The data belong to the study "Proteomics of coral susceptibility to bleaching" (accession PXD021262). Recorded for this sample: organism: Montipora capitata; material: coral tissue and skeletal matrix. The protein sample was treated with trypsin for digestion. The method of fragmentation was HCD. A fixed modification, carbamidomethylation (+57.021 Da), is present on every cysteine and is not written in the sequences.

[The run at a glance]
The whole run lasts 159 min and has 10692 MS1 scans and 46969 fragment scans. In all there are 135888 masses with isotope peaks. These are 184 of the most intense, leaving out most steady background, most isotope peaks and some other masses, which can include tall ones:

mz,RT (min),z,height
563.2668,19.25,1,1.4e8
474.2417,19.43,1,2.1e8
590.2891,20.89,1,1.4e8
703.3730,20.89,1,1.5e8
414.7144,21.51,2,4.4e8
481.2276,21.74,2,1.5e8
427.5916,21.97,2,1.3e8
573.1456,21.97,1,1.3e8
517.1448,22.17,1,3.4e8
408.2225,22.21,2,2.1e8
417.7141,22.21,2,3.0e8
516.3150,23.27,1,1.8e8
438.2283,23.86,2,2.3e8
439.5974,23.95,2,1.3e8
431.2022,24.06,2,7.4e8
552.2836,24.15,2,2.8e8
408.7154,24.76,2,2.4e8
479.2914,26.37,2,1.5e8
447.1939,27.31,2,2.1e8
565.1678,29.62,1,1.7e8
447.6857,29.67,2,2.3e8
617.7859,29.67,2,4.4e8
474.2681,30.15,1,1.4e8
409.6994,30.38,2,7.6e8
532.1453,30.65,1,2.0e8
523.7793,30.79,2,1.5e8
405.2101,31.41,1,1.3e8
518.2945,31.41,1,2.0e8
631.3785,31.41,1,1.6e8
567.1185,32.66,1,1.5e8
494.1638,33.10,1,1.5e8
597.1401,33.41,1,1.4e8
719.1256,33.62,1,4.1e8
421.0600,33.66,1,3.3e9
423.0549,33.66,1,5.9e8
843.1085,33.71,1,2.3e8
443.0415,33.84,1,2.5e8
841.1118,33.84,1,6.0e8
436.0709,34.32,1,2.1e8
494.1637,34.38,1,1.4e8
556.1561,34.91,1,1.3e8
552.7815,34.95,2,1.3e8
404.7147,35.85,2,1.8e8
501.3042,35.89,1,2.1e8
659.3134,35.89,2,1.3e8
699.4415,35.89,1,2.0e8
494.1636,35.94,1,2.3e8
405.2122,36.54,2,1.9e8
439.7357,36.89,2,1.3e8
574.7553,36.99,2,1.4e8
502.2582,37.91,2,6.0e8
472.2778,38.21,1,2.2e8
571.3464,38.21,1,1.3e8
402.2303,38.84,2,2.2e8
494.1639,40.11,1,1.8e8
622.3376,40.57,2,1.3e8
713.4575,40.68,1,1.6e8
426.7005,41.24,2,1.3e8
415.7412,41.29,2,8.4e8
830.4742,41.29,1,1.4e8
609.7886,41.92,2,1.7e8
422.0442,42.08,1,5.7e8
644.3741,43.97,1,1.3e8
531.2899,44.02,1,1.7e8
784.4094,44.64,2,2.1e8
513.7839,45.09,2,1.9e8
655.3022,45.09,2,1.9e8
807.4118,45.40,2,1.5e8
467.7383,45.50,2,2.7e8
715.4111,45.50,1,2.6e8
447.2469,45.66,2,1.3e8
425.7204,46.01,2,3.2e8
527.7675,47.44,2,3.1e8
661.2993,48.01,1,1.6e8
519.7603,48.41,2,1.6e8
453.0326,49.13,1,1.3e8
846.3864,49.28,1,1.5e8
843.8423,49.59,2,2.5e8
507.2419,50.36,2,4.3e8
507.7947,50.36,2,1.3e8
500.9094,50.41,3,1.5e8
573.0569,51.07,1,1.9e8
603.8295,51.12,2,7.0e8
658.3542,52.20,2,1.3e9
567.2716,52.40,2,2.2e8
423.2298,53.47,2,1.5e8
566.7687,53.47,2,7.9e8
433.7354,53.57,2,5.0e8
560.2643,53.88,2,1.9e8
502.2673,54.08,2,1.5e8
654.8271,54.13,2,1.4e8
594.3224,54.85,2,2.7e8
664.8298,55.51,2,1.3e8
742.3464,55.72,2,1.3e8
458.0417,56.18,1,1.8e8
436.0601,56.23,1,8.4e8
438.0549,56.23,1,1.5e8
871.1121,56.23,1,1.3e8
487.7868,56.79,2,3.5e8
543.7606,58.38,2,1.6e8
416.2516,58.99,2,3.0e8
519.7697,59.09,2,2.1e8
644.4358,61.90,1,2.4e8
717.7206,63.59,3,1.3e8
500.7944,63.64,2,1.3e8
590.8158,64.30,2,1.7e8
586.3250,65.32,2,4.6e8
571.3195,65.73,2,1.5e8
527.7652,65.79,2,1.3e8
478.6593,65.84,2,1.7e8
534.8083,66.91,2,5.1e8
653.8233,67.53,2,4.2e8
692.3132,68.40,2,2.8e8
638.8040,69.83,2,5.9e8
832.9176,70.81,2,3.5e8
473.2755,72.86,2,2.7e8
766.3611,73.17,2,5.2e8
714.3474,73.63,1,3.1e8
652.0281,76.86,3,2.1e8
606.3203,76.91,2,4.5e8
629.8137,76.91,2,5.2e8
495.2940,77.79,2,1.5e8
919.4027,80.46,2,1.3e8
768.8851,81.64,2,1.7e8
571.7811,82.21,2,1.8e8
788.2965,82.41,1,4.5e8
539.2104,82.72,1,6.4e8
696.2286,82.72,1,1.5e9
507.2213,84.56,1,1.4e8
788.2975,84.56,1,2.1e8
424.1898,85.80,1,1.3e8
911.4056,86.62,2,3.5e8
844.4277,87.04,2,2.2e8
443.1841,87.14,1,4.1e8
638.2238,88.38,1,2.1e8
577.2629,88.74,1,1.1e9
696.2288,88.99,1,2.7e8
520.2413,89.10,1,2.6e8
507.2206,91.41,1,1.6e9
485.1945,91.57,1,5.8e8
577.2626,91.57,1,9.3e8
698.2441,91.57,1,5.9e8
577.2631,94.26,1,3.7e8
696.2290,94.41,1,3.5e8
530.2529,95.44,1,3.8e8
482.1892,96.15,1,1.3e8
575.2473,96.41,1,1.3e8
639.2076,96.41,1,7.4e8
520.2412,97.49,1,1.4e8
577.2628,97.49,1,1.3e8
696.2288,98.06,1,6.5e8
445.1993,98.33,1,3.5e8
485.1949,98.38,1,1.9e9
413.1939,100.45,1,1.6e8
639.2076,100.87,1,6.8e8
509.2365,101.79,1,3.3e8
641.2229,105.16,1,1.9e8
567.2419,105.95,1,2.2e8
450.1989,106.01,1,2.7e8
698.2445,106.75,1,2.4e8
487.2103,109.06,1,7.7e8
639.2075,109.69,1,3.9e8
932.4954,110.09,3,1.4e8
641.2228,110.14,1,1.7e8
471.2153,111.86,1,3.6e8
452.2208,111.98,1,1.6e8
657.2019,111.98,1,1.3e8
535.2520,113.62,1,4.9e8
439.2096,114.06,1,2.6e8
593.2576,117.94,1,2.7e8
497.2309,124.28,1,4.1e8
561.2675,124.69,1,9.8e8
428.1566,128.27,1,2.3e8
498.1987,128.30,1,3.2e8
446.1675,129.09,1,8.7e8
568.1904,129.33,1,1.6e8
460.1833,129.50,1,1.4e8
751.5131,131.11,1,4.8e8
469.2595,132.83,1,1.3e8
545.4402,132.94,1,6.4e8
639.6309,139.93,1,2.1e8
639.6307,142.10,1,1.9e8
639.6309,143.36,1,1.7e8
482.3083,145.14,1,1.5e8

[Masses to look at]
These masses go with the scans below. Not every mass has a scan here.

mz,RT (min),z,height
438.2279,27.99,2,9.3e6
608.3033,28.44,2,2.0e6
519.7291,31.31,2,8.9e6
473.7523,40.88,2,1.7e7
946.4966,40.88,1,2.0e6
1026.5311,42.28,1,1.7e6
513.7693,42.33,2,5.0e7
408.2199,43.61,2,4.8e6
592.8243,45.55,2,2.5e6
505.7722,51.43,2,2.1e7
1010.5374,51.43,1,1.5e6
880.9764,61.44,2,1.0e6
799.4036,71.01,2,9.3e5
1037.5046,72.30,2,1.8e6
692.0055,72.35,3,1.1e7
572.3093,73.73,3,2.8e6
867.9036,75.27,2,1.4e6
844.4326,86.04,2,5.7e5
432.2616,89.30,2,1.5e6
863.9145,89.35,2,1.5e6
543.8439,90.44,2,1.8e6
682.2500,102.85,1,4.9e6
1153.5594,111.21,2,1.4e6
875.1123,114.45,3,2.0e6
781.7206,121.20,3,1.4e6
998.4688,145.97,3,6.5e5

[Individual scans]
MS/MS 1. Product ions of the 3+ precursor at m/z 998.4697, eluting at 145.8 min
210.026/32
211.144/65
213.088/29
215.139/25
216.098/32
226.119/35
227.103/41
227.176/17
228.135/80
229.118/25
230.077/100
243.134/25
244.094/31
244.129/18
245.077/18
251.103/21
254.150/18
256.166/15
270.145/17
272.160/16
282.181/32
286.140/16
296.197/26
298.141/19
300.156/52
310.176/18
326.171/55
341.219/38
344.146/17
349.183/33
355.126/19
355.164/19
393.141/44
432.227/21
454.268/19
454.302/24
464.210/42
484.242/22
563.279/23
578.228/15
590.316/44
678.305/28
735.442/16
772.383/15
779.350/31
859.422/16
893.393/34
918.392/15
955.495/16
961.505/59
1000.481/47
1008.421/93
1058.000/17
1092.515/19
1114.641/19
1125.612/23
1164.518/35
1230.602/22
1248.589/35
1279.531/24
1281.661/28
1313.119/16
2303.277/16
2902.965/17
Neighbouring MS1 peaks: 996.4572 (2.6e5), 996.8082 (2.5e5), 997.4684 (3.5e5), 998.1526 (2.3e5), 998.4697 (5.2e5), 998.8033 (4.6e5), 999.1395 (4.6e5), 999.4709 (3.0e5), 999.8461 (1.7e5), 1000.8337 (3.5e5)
Leading candidate: INLLLEM[+15.9949]ELGVTGGEEDGVDNTDVDSSR - 0.90
Fragment matches:
ion	m/z
int TGG	216.098
b2	228.135
int GGE	244.094
int ELG	300.156
b3	341.219
y3	349.183
b4	454.302
y4	464.210
y5	563.279
y6	678.305
y7	779.350
y8	893.393
y9	1008.421
y11	1164.518
y12	1279.531

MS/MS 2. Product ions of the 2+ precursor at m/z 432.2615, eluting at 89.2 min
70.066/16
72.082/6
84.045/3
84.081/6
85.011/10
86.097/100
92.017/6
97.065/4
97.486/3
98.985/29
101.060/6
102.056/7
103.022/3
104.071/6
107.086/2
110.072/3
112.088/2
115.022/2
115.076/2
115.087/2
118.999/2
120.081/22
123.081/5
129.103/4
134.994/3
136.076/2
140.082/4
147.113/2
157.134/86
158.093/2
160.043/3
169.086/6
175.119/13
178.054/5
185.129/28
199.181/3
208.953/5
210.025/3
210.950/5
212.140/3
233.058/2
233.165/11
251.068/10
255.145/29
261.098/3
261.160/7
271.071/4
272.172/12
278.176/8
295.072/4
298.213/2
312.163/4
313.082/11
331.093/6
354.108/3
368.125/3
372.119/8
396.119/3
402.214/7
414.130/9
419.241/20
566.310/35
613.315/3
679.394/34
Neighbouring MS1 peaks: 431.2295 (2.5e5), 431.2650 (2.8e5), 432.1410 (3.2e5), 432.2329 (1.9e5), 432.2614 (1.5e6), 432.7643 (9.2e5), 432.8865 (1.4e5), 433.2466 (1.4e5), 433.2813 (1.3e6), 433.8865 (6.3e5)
Leading candidate: AILFFPR - 0.98
Fragment matches:
ion	m/z
imm. P	70.066
imm. L/I	86.097
imm. R-NH3	112.088
imm. F	120.081
a2	157.134
y1-NH3	158.093
y1	175.119
b2	185.129
int LF-CO	233.165
y2-NH3	255.145
int LF	261.160
y2	272.172
b3	298.213
y3-NH3	402.214
y3	419.241
y4	566.310
y5	679.394

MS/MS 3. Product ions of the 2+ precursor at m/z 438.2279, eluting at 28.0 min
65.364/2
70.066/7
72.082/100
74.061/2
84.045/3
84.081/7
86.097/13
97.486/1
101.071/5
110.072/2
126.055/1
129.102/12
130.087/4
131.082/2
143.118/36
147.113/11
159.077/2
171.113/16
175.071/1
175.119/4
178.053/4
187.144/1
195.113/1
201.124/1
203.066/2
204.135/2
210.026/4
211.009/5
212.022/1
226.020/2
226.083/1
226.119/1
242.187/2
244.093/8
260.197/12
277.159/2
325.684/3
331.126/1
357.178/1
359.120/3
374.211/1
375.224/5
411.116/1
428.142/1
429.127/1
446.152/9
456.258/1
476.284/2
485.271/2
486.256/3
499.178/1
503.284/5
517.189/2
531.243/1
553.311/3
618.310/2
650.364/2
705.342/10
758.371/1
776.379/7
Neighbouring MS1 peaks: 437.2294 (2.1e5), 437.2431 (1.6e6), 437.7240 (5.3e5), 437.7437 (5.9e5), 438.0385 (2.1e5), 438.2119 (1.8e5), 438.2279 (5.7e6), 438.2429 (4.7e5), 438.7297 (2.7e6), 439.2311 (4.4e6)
Leading candidate: VASDQDLK - 0.99
Fragment matches:
ion	m/z
imm. V	72.082
imm. Q-NH3	84.045
imm. K-NH3	84.081
imm. L/I	86.097
imm. Q	101.071
y1-H2O	129.102
y1-NH3	130.087
int AS-CO	131.082
a2	143.118
y1	147.113
int AS	159.077
b2	171.113
int SD-CO	175.071
int SD	203.066
y2-H2O	242.187
int DQ	244.093
y2	260.197
int SDQ	331.126
int QDL	357.178
int DQD	359.120
y3	375.224
int SDQD	446.152
y4-H2O	485.271
y4-NH3	486.256
y4	503.284
y5	618.310
y6	705.342
y7-H2O	758.371
y7	776.379

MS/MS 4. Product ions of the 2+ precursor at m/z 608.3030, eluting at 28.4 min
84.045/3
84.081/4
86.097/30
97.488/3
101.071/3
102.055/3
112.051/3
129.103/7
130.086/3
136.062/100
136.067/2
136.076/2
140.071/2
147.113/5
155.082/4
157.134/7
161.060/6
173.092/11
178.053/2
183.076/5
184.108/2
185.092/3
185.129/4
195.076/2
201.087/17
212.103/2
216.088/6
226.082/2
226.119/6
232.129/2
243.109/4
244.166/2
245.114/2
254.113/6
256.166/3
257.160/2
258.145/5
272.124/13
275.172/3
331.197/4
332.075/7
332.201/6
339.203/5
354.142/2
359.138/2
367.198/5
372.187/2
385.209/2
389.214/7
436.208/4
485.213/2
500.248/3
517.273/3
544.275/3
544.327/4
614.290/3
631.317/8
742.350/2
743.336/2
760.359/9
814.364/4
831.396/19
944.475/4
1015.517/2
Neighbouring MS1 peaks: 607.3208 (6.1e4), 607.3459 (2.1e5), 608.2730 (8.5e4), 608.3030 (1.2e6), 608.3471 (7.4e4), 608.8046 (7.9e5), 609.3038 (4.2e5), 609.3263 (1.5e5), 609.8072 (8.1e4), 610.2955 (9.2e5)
Leading candidate: EAALAENQNQK - 0.99
Fragment matches:
ion	m/z
imm. E-H2O	84.045
imm. K-NH3	84.081
imm. L/I	86.097
imm. Q	101.071
a1	102.055
y1-H2O	129.103
y1-NH3	130.086
y1	147.113
int AL-CO	157.134
a2	173.092
b2-H2O	183.076
int AL	185.129
b2	201.087
int NQ	243.109
b3-H2O	254.113
int AAL	256.166
y2-H2O	257.160
y2-NH3	258.145
b3	272.124
y2	275.172
b4-H2O	367.198
y3-NH3	372.187
b4	385.209
y3	389.214
int NQNQ	485.213
y4-NH3	500.248
y4	517.273
y5-NH3	614.290
y5	631.317
y6-H2O	742.350
y6-NH3	743.336
y6	760.359
y7-NH3	814.364
y7	831.396
y8	944.475
y9	1015.517

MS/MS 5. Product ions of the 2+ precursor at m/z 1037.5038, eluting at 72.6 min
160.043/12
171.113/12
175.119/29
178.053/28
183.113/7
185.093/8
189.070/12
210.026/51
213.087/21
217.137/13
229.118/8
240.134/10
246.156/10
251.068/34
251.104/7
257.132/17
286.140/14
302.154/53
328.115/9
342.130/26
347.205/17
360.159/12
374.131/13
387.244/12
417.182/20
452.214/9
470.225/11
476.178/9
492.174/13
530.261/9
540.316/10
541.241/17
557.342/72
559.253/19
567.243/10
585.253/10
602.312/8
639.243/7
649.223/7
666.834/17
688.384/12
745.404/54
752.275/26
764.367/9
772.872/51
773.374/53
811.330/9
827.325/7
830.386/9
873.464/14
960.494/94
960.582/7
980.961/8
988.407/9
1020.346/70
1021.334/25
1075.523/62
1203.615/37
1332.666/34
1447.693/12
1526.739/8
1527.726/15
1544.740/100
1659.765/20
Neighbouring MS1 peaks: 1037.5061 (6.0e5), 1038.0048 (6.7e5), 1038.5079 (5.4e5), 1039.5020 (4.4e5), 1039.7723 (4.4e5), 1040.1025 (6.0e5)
Leading candidate: LGMIDPDEKDAQGM[+15.9949]PLTAR - 0.99
Fragment matches:
ion	m/z
b2	171.113
y1	175.119
int DP-CO	185.093
int GM	189.070
int DP	213.087
int ID	229.118
y2	246.156
b3	302.154
int DPD	328.115
int PDE	342.130
y3	347.205
int MID	360.159
int GMID	417.182
int PDEK	470.225
b5	530.261
y5-NH3	540.316
y5	557.342
int PDEKD	585.253
y11++	602.312
y12++	666.834
y14-NH3++	764.367
y14++	772.872
y14++ M+1	773.374
y15++	830.386
y9	960.494
y18++	980.961
y10	1075.523
y11	1203.615
y12	1332.666
y13	1447.693
y14-H2O	1526.739
y14-NH3	1527.726
y14	1544.740
y15	1659.765

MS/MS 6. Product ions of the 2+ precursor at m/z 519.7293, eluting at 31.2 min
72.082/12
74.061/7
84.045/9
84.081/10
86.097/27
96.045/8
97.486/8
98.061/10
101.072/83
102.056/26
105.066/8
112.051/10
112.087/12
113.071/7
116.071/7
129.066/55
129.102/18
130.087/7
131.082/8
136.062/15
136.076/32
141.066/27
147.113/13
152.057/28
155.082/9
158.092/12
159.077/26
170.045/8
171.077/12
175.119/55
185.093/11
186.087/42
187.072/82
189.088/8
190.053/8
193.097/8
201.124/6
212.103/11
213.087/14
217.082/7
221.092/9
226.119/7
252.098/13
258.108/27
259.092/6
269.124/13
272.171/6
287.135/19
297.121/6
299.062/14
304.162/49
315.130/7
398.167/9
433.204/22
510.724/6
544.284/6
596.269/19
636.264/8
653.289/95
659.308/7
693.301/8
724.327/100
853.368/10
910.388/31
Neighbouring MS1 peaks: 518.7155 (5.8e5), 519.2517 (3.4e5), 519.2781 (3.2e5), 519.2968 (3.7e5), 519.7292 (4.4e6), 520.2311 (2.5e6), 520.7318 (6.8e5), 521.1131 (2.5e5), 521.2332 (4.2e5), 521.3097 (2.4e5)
Leading candidate: GAGEAGYEER - 0.99
Fragment matches:
ion	m/z
imm. E-H2O	84.045
a2	101.072
imm. E	102.056
imm. R-NH3	112.087
b2	129.066
imm. Y	136.076
a3	158.092
int GE-CO	159.077
y1	175.119
b3	186.087
int GE	187.072
int GY-CO	193.097
int GY	221.092
int AGE	258.108
int EE	259.092
y2-NH3	287.135
b4-H2O	297.121
y2	304.162
b4	315.130
y3	433.204
precursor-H2O++	510.724
y4	596.269
y5-NH3	636.264
y5	653.289
y6	724.327
y7	853.368
y8	910.388

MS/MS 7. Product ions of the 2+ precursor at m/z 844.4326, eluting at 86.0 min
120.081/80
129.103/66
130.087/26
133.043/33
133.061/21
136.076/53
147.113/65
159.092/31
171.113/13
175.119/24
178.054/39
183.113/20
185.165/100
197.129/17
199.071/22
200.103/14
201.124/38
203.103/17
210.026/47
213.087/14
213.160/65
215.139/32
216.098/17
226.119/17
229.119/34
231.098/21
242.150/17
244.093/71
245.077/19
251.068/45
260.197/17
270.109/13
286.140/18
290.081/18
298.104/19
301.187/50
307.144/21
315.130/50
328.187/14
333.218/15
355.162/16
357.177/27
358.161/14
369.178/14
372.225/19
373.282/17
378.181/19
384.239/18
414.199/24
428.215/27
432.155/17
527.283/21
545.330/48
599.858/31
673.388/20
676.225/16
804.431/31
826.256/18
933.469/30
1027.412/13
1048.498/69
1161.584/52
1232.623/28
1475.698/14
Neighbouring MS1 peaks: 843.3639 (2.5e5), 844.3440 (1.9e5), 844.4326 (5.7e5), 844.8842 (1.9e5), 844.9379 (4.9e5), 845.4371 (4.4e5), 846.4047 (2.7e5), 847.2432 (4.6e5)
Leading candidate: VLDQALDEMQGDLIK - 0.99
Fragment matches:
ion	m/z
y1-H2O	129.103
y1-NH3	130.087
y1	147.113
a2	185.165
b2	213.160
y2	260.197
int GDL	286.140
int DQA	315.130
b3	328.187
int LDQ	357.177
int LDE	358.161
y3	373.282
int QGDL	414.199
int LDQA	428.215
int MQGD	432.155
b5	527.283
y5	545.330
y6	673.388
y7	804.431
y8	933.469
y9	1048.498
y10	1161.584
y11	1232.623
y13	1475.698

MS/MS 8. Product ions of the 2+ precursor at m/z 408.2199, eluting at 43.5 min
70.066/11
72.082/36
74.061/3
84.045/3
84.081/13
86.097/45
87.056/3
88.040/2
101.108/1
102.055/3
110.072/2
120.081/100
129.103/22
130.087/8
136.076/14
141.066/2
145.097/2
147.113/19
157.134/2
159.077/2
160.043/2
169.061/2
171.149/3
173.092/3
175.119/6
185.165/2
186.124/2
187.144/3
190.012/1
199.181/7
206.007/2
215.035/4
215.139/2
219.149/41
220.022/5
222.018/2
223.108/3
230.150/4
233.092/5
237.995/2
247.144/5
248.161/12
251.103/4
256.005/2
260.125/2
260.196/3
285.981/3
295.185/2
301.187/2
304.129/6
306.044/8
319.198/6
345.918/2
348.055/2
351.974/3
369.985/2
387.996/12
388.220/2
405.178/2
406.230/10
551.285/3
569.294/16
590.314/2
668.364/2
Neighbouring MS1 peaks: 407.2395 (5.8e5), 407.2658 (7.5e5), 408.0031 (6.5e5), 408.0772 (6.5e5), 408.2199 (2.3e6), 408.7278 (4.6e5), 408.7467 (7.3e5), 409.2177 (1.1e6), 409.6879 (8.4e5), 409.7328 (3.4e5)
Leading candidate: FVYSATK - 0.99
Fragment matches:
ion	m/z
imm. V	72.082
imm. T	74.061
imm. K-NH3	84.081
imm. K	101.108
imm. F	120.081
y1-H2O	129.103
y1-NH3	130.087
imm. Y	136.076
int SA-H2O	141.066
int AT-CO	145.097
y1	147.113
int SA	159.077
int AT	173.092
a2	219.149
int YS-CO	223.108
y2-H2O	230.150
int YS-H2O	233.092
b2	247.144
y2	248.161
int YS	251.103
int SAT	260.125
y3-H2O	301.187
y3	319.198
y4-H2O	388.220
y4	406.230
y5-H2O	551.285
y5	569.294
y6	668.364

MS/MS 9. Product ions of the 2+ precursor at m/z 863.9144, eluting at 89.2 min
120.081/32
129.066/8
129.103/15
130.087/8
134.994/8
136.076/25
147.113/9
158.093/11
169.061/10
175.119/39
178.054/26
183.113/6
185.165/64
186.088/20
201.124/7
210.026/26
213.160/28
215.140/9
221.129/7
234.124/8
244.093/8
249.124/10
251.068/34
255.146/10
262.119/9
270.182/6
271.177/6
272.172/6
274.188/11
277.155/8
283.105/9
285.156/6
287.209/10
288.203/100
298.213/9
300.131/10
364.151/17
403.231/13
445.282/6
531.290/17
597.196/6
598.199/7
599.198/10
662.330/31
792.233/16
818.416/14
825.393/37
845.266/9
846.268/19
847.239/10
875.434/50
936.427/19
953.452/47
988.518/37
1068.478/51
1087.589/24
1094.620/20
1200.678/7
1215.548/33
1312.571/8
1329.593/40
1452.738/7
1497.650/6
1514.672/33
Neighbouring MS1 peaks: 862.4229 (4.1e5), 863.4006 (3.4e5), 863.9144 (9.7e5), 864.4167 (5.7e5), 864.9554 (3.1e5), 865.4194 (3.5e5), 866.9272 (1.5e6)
Leading candidate: LVGQNFDQYMQDLR - 0.99
Fragment matches:
ion	m/z
imm. F	120.081
imm. Y	136.076
y1-NH3	158.093
y1	175.119
a2	185.165
int GQ	186.088
b2	213.160
int NF-CO	234.124
int DQ	244.093
int NF	262.119
b3	270.182
y2-NH3	271.177
int VGQ	285.156
y2	288.203
int GQN	300.131
y3	403.231
y4	531.290
y5	662.330
y6	825.393
y7-NH3	936.427
y7	953.452
y8	1068.478
y9	1215.548
y10-NH3	1312.571
y10	1329.593
y12-NH3	1497.650
y12	1514.672

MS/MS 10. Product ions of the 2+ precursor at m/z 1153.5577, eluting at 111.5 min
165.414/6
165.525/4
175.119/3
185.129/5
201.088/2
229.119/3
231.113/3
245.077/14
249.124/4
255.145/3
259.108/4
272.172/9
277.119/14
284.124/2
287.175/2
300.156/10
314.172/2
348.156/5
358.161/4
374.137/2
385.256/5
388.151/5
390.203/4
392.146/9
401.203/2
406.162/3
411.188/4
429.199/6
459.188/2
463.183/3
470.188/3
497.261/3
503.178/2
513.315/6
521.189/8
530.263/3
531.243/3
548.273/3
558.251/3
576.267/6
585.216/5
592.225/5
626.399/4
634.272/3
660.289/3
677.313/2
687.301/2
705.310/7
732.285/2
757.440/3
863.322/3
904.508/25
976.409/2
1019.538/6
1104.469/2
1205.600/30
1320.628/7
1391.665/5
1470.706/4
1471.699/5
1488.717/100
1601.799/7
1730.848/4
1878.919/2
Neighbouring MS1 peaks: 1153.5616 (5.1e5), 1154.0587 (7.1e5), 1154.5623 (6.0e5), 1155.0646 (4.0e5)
Leading candidate: not identified

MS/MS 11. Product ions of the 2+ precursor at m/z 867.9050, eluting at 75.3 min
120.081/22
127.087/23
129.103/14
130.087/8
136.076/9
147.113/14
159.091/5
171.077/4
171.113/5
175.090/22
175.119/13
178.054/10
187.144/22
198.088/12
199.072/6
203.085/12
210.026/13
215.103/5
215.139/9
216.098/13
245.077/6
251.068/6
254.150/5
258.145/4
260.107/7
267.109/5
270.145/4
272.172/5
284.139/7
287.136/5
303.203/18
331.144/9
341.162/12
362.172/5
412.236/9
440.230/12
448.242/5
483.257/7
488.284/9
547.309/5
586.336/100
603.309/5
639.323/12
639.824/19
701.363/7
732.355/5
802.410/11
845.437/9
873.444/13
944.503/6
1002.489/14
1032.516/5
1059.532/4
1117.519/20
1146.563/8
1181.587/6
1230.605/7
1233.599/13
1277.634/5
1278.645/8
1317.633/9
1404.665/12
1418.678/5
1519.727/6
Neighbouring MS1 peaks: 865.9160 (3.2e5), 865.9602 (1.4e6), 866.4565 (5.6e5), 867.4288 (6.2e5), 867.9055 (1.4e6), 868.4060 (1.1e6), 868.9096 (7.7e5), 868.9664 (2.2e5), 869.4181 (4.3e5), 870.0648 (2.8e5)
Leading candidate: AMQSSLDEATDPWGVK - 0.99
Fragment matches:
ion	m/z
y1-H2O	129.103
y1-NH3	130.087
y1	147.113
imm. W	159.091
a2	175.090
int QS-H2O	198.088
b2	203.085
int QS	216.098
int DE	245.077
int MQ	260.107
int PW	284.139
y3	303.203
b3	331.144
int PWG	341.162
int PWGV	440.230
y5	586.336
y6	701.363
y7	802.410
y8	873.444
y9	1002.489
y10	1117.519
y11	1230.605
y12	1317.633
y13	1404.665

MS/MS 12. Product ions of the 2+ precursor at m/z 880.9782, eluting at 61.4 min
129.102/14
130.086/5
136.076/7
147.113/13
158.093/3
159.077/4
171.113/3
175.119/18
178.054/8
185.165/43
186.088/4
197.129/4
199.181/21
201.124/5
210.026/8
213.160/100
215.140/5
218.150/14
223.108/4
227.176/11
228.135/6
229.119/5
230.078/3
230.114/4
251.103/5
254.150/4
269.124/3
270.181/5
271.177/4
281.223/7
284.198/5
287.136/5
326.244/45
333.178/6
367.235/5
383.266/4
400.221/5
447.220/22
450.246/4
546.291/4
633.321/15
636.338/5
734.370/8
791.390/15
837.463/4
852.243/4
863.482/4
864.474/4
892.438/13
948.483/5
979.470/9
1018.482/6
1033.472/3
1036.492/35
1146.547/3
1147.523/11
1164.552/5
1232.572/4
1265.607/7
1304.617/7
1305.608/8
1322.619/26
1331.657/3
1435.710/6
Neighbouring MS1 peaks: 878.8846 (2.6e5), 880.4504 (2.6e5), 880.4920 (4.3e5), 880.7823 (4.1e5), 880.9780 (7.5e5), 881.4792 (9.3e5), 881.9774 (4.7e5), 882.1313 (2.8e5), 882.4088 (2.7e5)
Leading candidate: IVLIGTQGSTGTSVNN[+0.9840]AK - 0.98
Fragment matches:
ion	m/z
y1-H2O	129.102
y1-NH3	130.086
y1	147.113
int QG-CO	158.093
int GT	159.077
int IG	171.113
a2	185.165
int QG	186.088
int LI-CO	199.181
y2-NH3	201.124
b2	213.160
y2	218.150
int LI	227.176
int NN[+0.9840]	230.078
int TQ	230.114
int GTQ-H2O	269.124
int LIG	284.198
int GTQ	287.136
b3	326.244
y3	333.178
int VLIG	383.266
int IGTQ	400.221
y4	447.220
y5	546.291
y6	633.321
y7	734.370
y8	791.390
y9	892.438
y10	979.470
y11-H2O	1018.482
y11	1036.492
y12-H2O	1146.547
y12-NH3	1147.523
y12	1164.552
y13	1265.607
y14-H2O	1304.617
y14	1322.619
y15	1435.710

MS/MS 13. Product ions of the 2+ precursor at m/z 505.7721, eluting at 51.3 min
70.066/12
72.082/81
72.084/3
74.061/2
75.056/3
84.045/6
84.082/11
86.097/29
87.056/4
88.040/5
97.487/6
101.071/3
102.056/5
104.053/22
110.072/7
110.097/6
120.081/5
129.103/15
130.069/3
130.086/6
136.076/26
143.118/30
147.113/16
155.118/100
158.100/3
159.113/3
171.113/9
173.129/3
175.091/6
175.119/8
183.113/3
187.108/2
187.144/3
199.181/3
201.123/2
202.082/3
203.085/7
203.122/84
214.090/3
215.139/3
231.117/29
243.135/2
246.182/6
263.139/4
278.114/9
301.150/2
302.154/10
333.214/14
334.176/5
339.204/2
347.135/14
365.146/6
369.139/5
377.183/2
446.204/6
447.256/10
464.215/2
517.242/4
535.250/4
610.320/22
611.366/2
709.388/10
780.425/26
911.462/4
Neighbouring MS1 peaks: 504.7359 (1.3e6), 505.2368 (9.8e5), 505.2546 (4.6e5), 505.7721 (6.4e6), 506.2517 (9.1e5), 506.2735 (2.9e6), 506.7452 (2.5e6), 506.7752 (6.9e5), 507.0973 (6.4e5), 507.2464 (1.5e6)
Leading candidate: VMAVYNSVK - 0.99
Fragment matches:
ion	m/z
imm. V	72.082
imm. K-NH3	84.082
imm. N	87.056
imm. M	104.053
y1-H2O	129.103
y1-NH3	130.086
imm. Y	136.076
int AV-CO	143.118
y1	147.113
int SV-CO	159.113
int AV	171.113
int MA-CO	175.091
int SV	187.108
int NS	202.082
int MA	203.085
a2	203.122
b2	231.117
y2	246.182
int VY	263.139
int YN	278.114
int NSV	301.150
b3	302.154
y3	333.214
int AVY	334.176
int YNS-H2O	347.135
int YNS	365.146
int VYN	377.183
y4	447.256
int VYNS	464.215
y5	610.320
y6	709.388
y7	780.425
y8	911.462

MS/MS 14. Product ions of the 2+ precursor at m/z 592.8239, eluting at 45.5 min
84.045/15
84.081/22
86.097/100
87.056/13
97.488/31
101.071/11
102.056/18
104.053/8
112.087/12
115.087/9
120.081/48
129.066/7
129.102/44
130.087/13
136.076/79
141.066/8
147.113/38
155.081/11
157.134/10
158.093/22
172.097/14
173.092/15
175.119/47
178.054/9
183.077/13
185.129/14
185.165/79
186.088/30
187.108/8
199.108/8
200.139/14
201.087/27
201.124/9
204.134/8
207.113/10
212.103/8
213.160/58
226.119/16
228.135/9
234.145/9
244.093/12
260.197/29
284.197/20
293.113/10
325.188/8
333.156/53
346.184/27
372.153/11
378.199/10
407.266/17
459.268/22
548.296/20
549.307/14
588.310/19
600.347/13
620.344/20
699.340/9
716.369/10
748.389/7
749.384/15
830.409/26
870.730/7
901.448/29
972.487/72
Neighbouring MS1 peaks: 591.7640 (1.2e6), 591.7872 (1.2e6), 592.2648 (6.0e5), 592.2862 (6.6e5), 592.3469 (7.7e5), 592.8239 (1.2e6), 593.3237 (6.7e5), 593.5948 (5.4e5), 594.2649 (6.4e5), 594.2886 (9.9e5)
Leading candidate: unknown

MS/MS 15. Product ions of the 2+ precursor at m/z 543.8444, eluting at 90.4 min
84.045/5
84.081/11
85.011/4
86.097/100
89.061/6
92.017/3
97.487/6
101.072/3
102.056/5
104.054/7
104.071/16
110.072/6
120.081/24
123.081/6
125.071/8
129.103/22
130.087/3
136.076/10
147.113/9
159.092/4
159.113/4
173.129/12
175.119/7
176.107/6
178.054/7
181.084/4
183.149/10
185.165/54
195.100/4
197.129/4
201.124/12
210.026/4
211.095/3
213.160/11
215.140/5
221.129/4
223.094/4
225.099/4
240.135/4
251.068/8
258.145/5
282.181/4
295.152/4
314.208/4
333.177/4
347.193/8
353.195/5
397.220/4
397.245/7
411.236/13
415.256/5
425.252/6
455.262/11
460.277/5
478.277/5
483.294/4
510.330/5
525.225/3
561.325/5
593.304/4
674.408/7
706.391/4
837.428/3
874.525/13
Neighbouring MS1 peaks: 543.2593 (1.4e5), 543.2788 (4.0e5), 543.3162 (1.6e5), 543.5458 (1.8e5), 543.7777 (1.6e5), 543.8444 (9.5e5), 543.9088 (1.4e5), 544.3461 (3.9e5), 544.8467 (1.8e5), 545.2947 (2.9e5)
Leading candidate: VISILTLAEK - 0.99
Fragment matches:
ion	m/z
imm. E-H2O	84.045
imm. K-NH3	84.081
imm. L/I	86.097
imm. E	102.056
y1-H2O	129.103
y1-NH3	130.087
y1	147.113
a2	185.165
b2	213.160
y2-H2O	258.145
b3-H2O	282.181
int ISI	314.208
y3	347.193
int SILT	415.256
y4	460.277
y5	561.325
y6	674.408
y8	874.525

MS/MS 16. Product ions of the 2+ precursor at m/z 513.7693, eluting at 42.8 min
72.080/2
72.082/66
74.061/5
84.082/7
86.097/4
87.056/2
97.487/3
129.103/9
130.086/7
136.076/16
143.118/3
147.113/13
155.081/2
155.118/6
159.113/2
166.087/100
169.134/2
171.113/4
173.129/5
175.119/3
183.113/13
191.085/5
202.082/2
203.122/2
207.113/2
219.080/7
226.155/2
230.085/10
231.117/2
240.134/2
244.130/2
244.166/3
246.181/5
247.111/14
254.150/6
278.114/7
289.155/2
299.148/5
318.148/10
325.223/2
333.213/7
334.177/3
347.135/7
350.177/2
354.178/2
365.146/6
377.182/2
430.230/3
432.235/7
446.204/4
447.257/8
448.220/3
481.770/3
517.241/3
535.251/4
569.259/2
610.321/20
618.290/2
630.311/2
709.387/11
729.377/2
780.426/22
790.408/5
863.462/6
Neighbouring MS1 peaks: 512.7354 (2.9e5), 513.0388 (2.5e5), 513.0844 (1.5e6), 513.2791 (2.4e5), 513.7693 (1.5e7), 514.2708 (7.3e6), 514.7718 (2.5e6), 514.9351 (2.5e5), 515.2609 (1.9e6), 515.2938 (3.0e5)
Compared with scan 13, this peptide measures about 15.99 Da heavier. The peaks in common include that scan's y1, y2, y3, y4, y5, y6 and y7. Moved by the same mass: that scan's b2 to 247.111, b3 to 318.148.
Leading candidate: VM[+15.9949]AVYNSVK - 0.99
Fragment matches:
ion	m/z
imm. V	72.082
imm. K-NH3	84.082
imm. N	87.056
y1-H2O	129.103
y1-NH3	130.086
imm. Y	136.076
int AV-CO	143.118
y1	147.113
int AV	171.113
b2-CH4SO	183.113
int M[+15.9949]A-CO	191.085
int NS	202.082
int M[+15.9949]A	219.080
y2	246.181
b2	247.111
b3-CH4SO	254.150
int YN	278.114
b3	318.148
y3	333.213
int AVY	334.177
int YNS-H2O	347.135
int YNS	365.146
int VYN	377.182
y4-NH3	430.230
y4	447.257
int AVYN	448.220
precursor-CH4SO++	481.770
y5	610.321
y6	709.387
y7	780.426
y8-CH4SO	863.462

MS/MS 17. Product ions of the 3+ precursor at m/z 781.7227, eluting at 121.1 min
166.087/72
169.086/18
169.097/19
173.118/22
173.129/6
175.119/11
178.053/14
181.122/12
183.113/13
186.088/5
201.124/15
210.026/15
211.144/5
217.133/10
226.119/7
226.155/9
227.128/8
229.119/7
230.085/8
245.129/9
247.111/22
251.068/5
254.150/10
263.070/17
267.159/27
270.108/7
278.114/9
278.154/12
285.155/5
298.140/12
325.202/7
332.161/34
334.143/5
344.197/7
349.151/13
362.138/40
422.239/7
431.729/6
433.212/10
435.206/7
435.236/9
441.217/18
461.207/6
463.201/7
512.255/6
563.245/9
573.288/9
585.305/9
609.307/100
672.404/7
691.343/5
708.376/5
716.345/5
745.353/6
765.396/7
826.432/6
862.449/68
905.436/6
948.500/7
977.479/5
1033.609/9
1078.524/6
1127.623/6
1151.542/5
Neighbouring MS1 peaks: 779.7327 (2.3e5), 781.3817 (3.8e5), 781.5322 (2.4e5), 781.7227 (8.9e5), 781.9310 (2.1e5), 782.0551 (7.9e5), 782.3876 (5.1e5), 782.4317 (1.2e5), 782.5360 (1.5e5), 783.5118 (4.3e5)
Leading candidate: not identified

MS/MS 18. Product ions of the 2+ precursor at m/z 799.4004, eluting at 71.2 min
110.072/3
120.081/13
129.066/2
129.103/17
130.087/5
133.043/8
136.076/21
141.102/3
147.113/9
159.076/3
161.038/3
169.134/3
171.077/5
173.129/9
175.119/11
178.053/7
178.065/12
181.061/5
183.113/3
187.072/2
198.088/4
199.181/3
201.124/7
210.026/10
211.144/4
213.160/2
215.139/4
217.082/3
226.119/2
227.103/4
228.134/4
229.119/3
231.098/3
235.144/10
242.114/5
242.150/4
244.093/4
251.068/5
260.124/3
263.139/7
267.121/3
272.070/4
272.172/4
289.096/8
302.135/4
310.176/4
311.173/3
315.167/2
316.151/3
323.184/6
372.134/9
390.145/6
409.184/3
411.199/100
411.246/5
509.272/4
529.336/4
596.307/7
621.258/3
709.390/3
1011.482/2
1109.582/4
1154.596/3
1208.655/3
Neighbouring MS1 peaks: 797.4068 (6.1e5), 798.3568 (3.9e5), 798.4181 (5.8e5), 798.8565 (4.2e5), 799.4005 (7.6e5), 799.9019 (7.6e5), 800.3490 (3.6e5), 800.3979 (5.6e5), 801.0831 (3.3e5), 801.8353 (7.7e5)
Leading candidate: CQTVTEAVLSAQYK - 0.99
Fragment matches:
ion	m/z
y1-H2O	129.103
y1-NH3	130.087
a1	133.043
imm. Y	136.076
y1	147.113
b2-NH3	272.070
b2	289.096
int TEA	302.135
y2	310.176
b3-H2O	372.134
b3	390.145
y4	509.272
y5	596.307
y6	709.390
y10	1109.582
y11	1208.655

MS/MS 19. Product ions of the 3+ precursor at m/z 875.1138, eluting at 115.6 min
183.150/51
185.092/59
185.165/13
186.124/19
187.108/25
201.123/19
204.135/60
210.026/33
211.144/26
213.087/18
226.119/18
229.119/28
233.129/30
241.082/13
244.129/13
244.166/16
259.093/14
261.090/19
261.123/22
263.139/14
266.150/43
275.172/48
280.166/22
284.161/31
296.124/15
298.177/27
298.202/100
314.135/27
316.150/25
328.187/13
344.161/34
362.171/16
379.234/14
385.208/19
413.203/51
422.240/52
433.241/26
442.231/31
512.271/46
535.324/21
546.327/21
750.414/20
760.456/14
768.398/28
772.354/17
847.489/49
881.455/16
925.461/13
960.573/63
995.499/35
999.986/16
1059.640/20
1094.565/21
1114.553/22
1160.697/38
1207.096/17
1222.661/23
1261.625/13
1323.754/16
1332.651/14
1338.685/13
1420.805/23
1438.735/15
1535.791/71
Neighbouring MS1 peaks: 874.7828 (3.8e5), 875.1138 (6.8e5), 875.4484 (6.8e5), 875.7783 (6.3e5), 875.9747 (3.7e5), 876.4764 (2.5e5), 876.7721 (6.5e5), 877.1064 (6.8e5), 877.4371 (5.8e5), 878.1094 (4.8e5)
Leading candidate: LPSVEVM[+15.9949]EGTPKDKVNMSQLFAGK isolated at M+2 - 0.85; else none of these - 0.15
Fragment matches:
ion	m/z
a2	183.150
y2-H2O	186.124
y2-NH3	187.108
y2	204.135
b2	211.144
int PSV-H2O	266.150
y3	275.172
b3-H2O	280.166
int PSV	284.161
b3	298.177
int SVE	316.150
int VEV	328.187
b4-H2O	379.234
int PSVE	413.203
y4	422.240
int TPKD	442.231
int PSVEV	512.271
y5	535.324
y7	750.414
y8	881.455
y9	995.499
y10	1094.565
y11	1222.661

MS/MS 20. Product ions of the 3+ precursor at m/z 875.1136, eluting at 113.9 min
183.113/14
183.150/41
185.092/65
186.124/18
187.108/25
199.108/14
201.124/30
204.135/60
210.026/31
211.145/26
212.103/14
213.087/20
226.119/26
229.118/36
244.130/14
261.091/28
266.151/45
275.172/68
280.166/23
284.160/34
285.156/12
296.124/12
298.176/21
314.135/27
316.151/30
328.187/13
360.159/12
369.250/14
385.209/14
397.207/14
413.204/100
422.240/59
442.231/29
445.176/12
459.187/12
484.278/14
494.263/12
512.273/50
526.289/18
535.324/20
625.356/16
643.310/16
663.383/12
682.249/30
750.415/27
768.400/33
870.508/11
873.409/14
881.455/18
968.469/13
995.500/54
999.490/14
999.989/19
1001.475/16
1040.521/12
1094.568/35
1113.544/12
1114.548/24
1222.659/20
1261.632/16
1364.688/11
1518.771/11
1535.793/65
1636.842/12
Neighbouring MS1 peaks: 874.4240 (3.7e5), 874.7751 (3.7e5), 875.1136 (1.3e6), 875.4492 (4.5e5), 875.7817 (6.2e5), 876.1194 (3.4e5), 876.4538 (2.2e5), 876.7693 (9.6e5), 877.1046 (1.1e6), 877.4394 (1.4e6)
Leading candidate: LPSVEVM[+15.9949]EGTPKDKVNMSQLFAGK isolated at M+2 - 0.65; else LPSVEVM[+15.9949]EGTPKDKVN[+0.9840]MSQLFAGK isolated at M+1 - 0.15; else LPSVEVMEGTP[+15.9949]KDKVNMSQLFAGK isolated at M+2 - 0.05
Fragment matches (best match):
ion	m/z
a2	183.150
y2-H2O	186.124
y2-NH3	187.108
y2	204.135
b2	211.145
int PSV-H2O	266.151
y3	275.172
b3-H2O	280.166
int PSV	284.160
b3	298.176
int SVE	316.151
int VEV	328.187
int PSVE	413.204
y4	422.240
int TPKD	442.231
int PSVEV	512.273
b5	526.289
y5	535.324
b6	625.356
y6	663.383
y7	750.415
y8	881.455
y9	995.500
y10	1094.568
y11	1222.659

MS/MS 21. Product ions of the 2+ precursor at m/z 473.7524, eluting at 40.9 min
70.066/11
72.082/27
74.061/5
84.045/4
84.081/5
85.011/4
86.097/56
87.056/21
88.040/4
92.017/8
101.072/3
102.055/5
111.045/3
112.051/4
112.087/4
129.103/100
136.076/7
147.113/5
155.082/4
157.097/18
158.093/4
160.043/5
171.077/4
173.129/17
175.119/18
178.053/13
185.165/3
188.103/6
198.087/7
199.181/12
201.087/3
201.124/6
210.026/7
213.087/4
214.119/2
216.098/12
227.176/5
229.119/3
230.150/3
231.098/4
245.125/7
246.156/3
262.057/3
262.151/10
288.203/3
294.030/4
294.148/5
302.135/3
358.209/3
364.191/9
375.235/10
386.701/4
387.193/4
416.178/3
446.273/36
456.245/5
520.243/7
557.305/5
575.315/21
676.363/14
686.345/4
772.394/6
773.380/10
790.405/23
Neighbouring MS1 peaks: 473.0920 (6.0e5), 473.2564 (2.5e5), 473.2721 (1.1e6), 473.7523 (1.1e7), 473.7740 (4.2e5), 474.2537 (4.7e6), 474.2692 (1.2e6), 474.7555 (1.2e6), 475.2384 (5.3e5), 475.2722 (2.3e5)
Leading candidate: GVNTEALSR - 0.99
Fragment matches:
ion	m/z
imm. V	72.082
imm. T	74.061
imm. E-H2O	84.045
imm. L/I	86.097
imm. N	87.056
imm. E	102.055
imm. R-NH3	112.087
a2	129.103
b2	157.097
y1-NH3	158.093
int LS-CO	173.129
y1	175.119
int NT-CO	188.103
int NT-H2O	198.087
int EA	201.087
int LS	201.124
int TE-H2O	213.087
int VN	214.119
int NT	216.098
int TE	231.098
y2-NH3	245.125
y2	262.151
int TEA	302.135
y3-NH3	358.209
y3	375.235
y7-H2O++	386.701
y7-NH3++	387.193
int NTEA	416.178
y4	446.273
y5-H2O	557.305
y5	575.315
y6	676.363
y7-NH3	773.380
y7	790.405

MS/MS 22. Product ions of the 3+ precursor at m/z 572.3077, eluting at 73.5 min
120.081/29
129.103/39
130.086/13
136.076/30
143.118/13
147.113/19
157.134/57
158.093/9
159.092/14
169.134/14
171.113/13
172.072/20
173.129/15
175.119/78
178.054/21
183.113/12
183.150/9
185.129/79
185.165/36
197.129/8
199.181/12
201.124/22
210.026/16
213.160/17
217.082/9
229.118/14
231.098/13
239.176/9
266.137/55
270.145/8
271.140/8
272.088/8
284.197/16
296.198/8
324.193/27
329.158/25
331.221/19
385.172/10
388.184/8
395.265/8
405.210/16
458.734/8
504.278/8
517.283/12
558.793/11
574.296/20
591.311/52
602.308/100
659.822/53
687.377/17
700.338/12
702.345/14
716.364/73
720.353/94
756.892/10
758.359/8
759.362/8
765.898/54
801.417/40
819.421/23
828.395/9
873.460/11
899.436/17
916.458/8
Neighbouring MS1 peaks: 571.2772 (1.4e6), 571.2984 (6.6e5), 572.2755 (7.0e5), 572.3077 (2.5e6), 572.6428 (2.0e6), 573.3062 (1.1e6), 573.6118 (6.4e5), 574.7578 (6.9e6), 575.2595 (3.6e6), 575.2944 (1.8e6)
Leading candidate: IAVLDSSLAQAEGERR - 0.99
Fragment matches:
ion	m/z
int AV-CO	143.118
a2	157.134
y1-NH3	158.093
int AV	171.113
int SL-CO	173.129
y1	175.119
int SL-H2O	183.113
b2	185.129
int VL-CO	185.165
int SL	201.124
int VL	213.160
int LD	229.118
int AQA	271.140
b3	284.197
y2	331.221
y8++	458.734
y4	517.283
y10++	558.793
y11++	602.308
y12++	659.822
y6-NH3	700.338
y13++	716.364
y14-H2O++	756.892
y14++	765.898
y15++	801.417
y7-NH3	828.395
y8-NH3	899.436
y8	916.458

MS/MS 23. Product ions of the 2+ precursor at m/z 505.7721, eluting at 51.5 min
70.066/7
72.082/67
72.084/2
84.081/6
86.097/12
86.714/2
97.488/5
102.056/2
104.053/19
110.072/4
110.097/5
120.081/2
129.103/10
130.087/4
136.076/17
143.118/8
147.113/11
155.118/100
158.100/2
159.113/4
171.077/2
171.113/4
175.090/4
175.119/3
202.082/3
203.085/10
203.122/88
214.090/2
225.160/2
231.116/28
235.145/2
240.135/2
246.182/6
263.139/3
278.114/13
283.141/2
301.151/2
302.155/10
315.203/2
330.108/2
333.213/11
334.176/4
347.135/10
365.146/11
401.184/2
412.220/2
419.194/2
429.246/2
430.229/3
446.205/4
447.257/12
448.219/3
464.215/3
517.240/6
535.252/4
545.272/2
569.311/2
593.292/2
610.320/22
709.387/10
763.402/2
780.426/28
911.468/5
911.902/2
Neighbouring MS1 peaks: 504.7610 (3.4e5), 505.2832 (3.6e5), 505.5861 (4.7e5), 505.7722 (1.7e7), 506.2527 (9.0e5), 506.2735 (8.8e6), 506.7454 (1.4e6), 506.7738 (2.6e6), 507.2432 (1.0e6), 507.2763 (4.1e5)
Same precursor as scan 13 and at about the same time. Recurring here: that scan's y1, y2, y3, y4, y5, y6, y7 and y8.
Leading candidate: VMAVYNSVK - 0.99
Fragment matches:
ion	m/z
imm. V	72.082
imm. K-NH3	84.081
imm. M	104.053
y1-H2O	129.103
y1-NH3	130.087
imm. Y	136.076
int AV-CO	143.118
y1	147.113
int AV	171.113
int MA-CO	175.090
int NS	202.082
int MA	203.085
a2	203.122
b2	231.116
int VY-CO	235.145
y2	246.182
int VY	263.139
int YN	278.114
int NSV-H2O	283.141
int NSV	301.151
b3	302.155
y3-H2O	315.203
y3	333.213
int AVY	334.176
int YNS-H2O	347.135
int YNS	365.146
y4-H2O	429.246
y4-NH3	430.229
y4	447.257
int AVYN	448.219
int VYNS	464.215
y5-NH3	593.292
y5	610.320
y6	709.387
y7-NH3	763.402
y7	780.426
y8	911.468

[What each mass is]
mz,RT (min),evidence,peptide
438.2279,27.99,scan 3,VASDQDLK
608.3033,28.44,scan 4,EAALAENQNQK
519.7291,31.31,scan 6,GAGEAGYEER
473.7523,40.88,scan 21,GVNTEALSR
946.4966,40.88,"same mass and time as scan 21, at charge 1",GVNTEALSR
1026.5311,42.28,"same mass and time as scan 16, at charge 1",VM[+15.9949]AVYNSVK
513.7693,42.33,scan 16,VM[+15.9949]AVYNSVK
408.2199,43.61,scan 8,FVYSATK
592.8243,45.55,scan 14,unlabelled
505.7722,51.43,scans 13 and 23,VMAVYNSVK
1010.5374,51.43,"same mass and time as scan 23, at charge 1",VMAVYNSVK
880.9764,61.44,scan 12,IVLIGTQGSTGTSVNN[+0.9840]AK
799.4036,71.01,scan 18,CQTVTEAVLSAQYK
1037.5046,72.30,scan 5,LGMIDPDEKDAQGM[+15.9949]PLTAR
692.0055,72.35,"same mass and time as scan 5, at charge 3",LGMIDPDEKDAQGM[+15.9949]PLTAR
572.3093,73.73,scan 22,IAVLDSSLAQAEGERR
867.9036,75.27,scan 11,AMQSSLDEATDPWGVK
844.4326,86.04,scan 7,VLDQALDEMQGDLIK
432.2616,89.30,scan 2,AILFFPR
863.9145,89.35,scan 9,LVGQNFDQYMQDLR
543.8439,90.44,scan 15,VISILTLAEK
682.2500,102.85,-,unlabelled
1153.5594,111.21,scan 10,unlabelled
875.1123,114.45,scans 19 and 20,LPSVEVM[+15.9949]EGTPKDKVNMSQLFAGK isolated at M+2
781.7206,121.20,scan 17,unlabelled
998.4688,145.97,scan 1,INLLLEM[+15.9949]ELGVTGGEEDGVDNTDVDSSR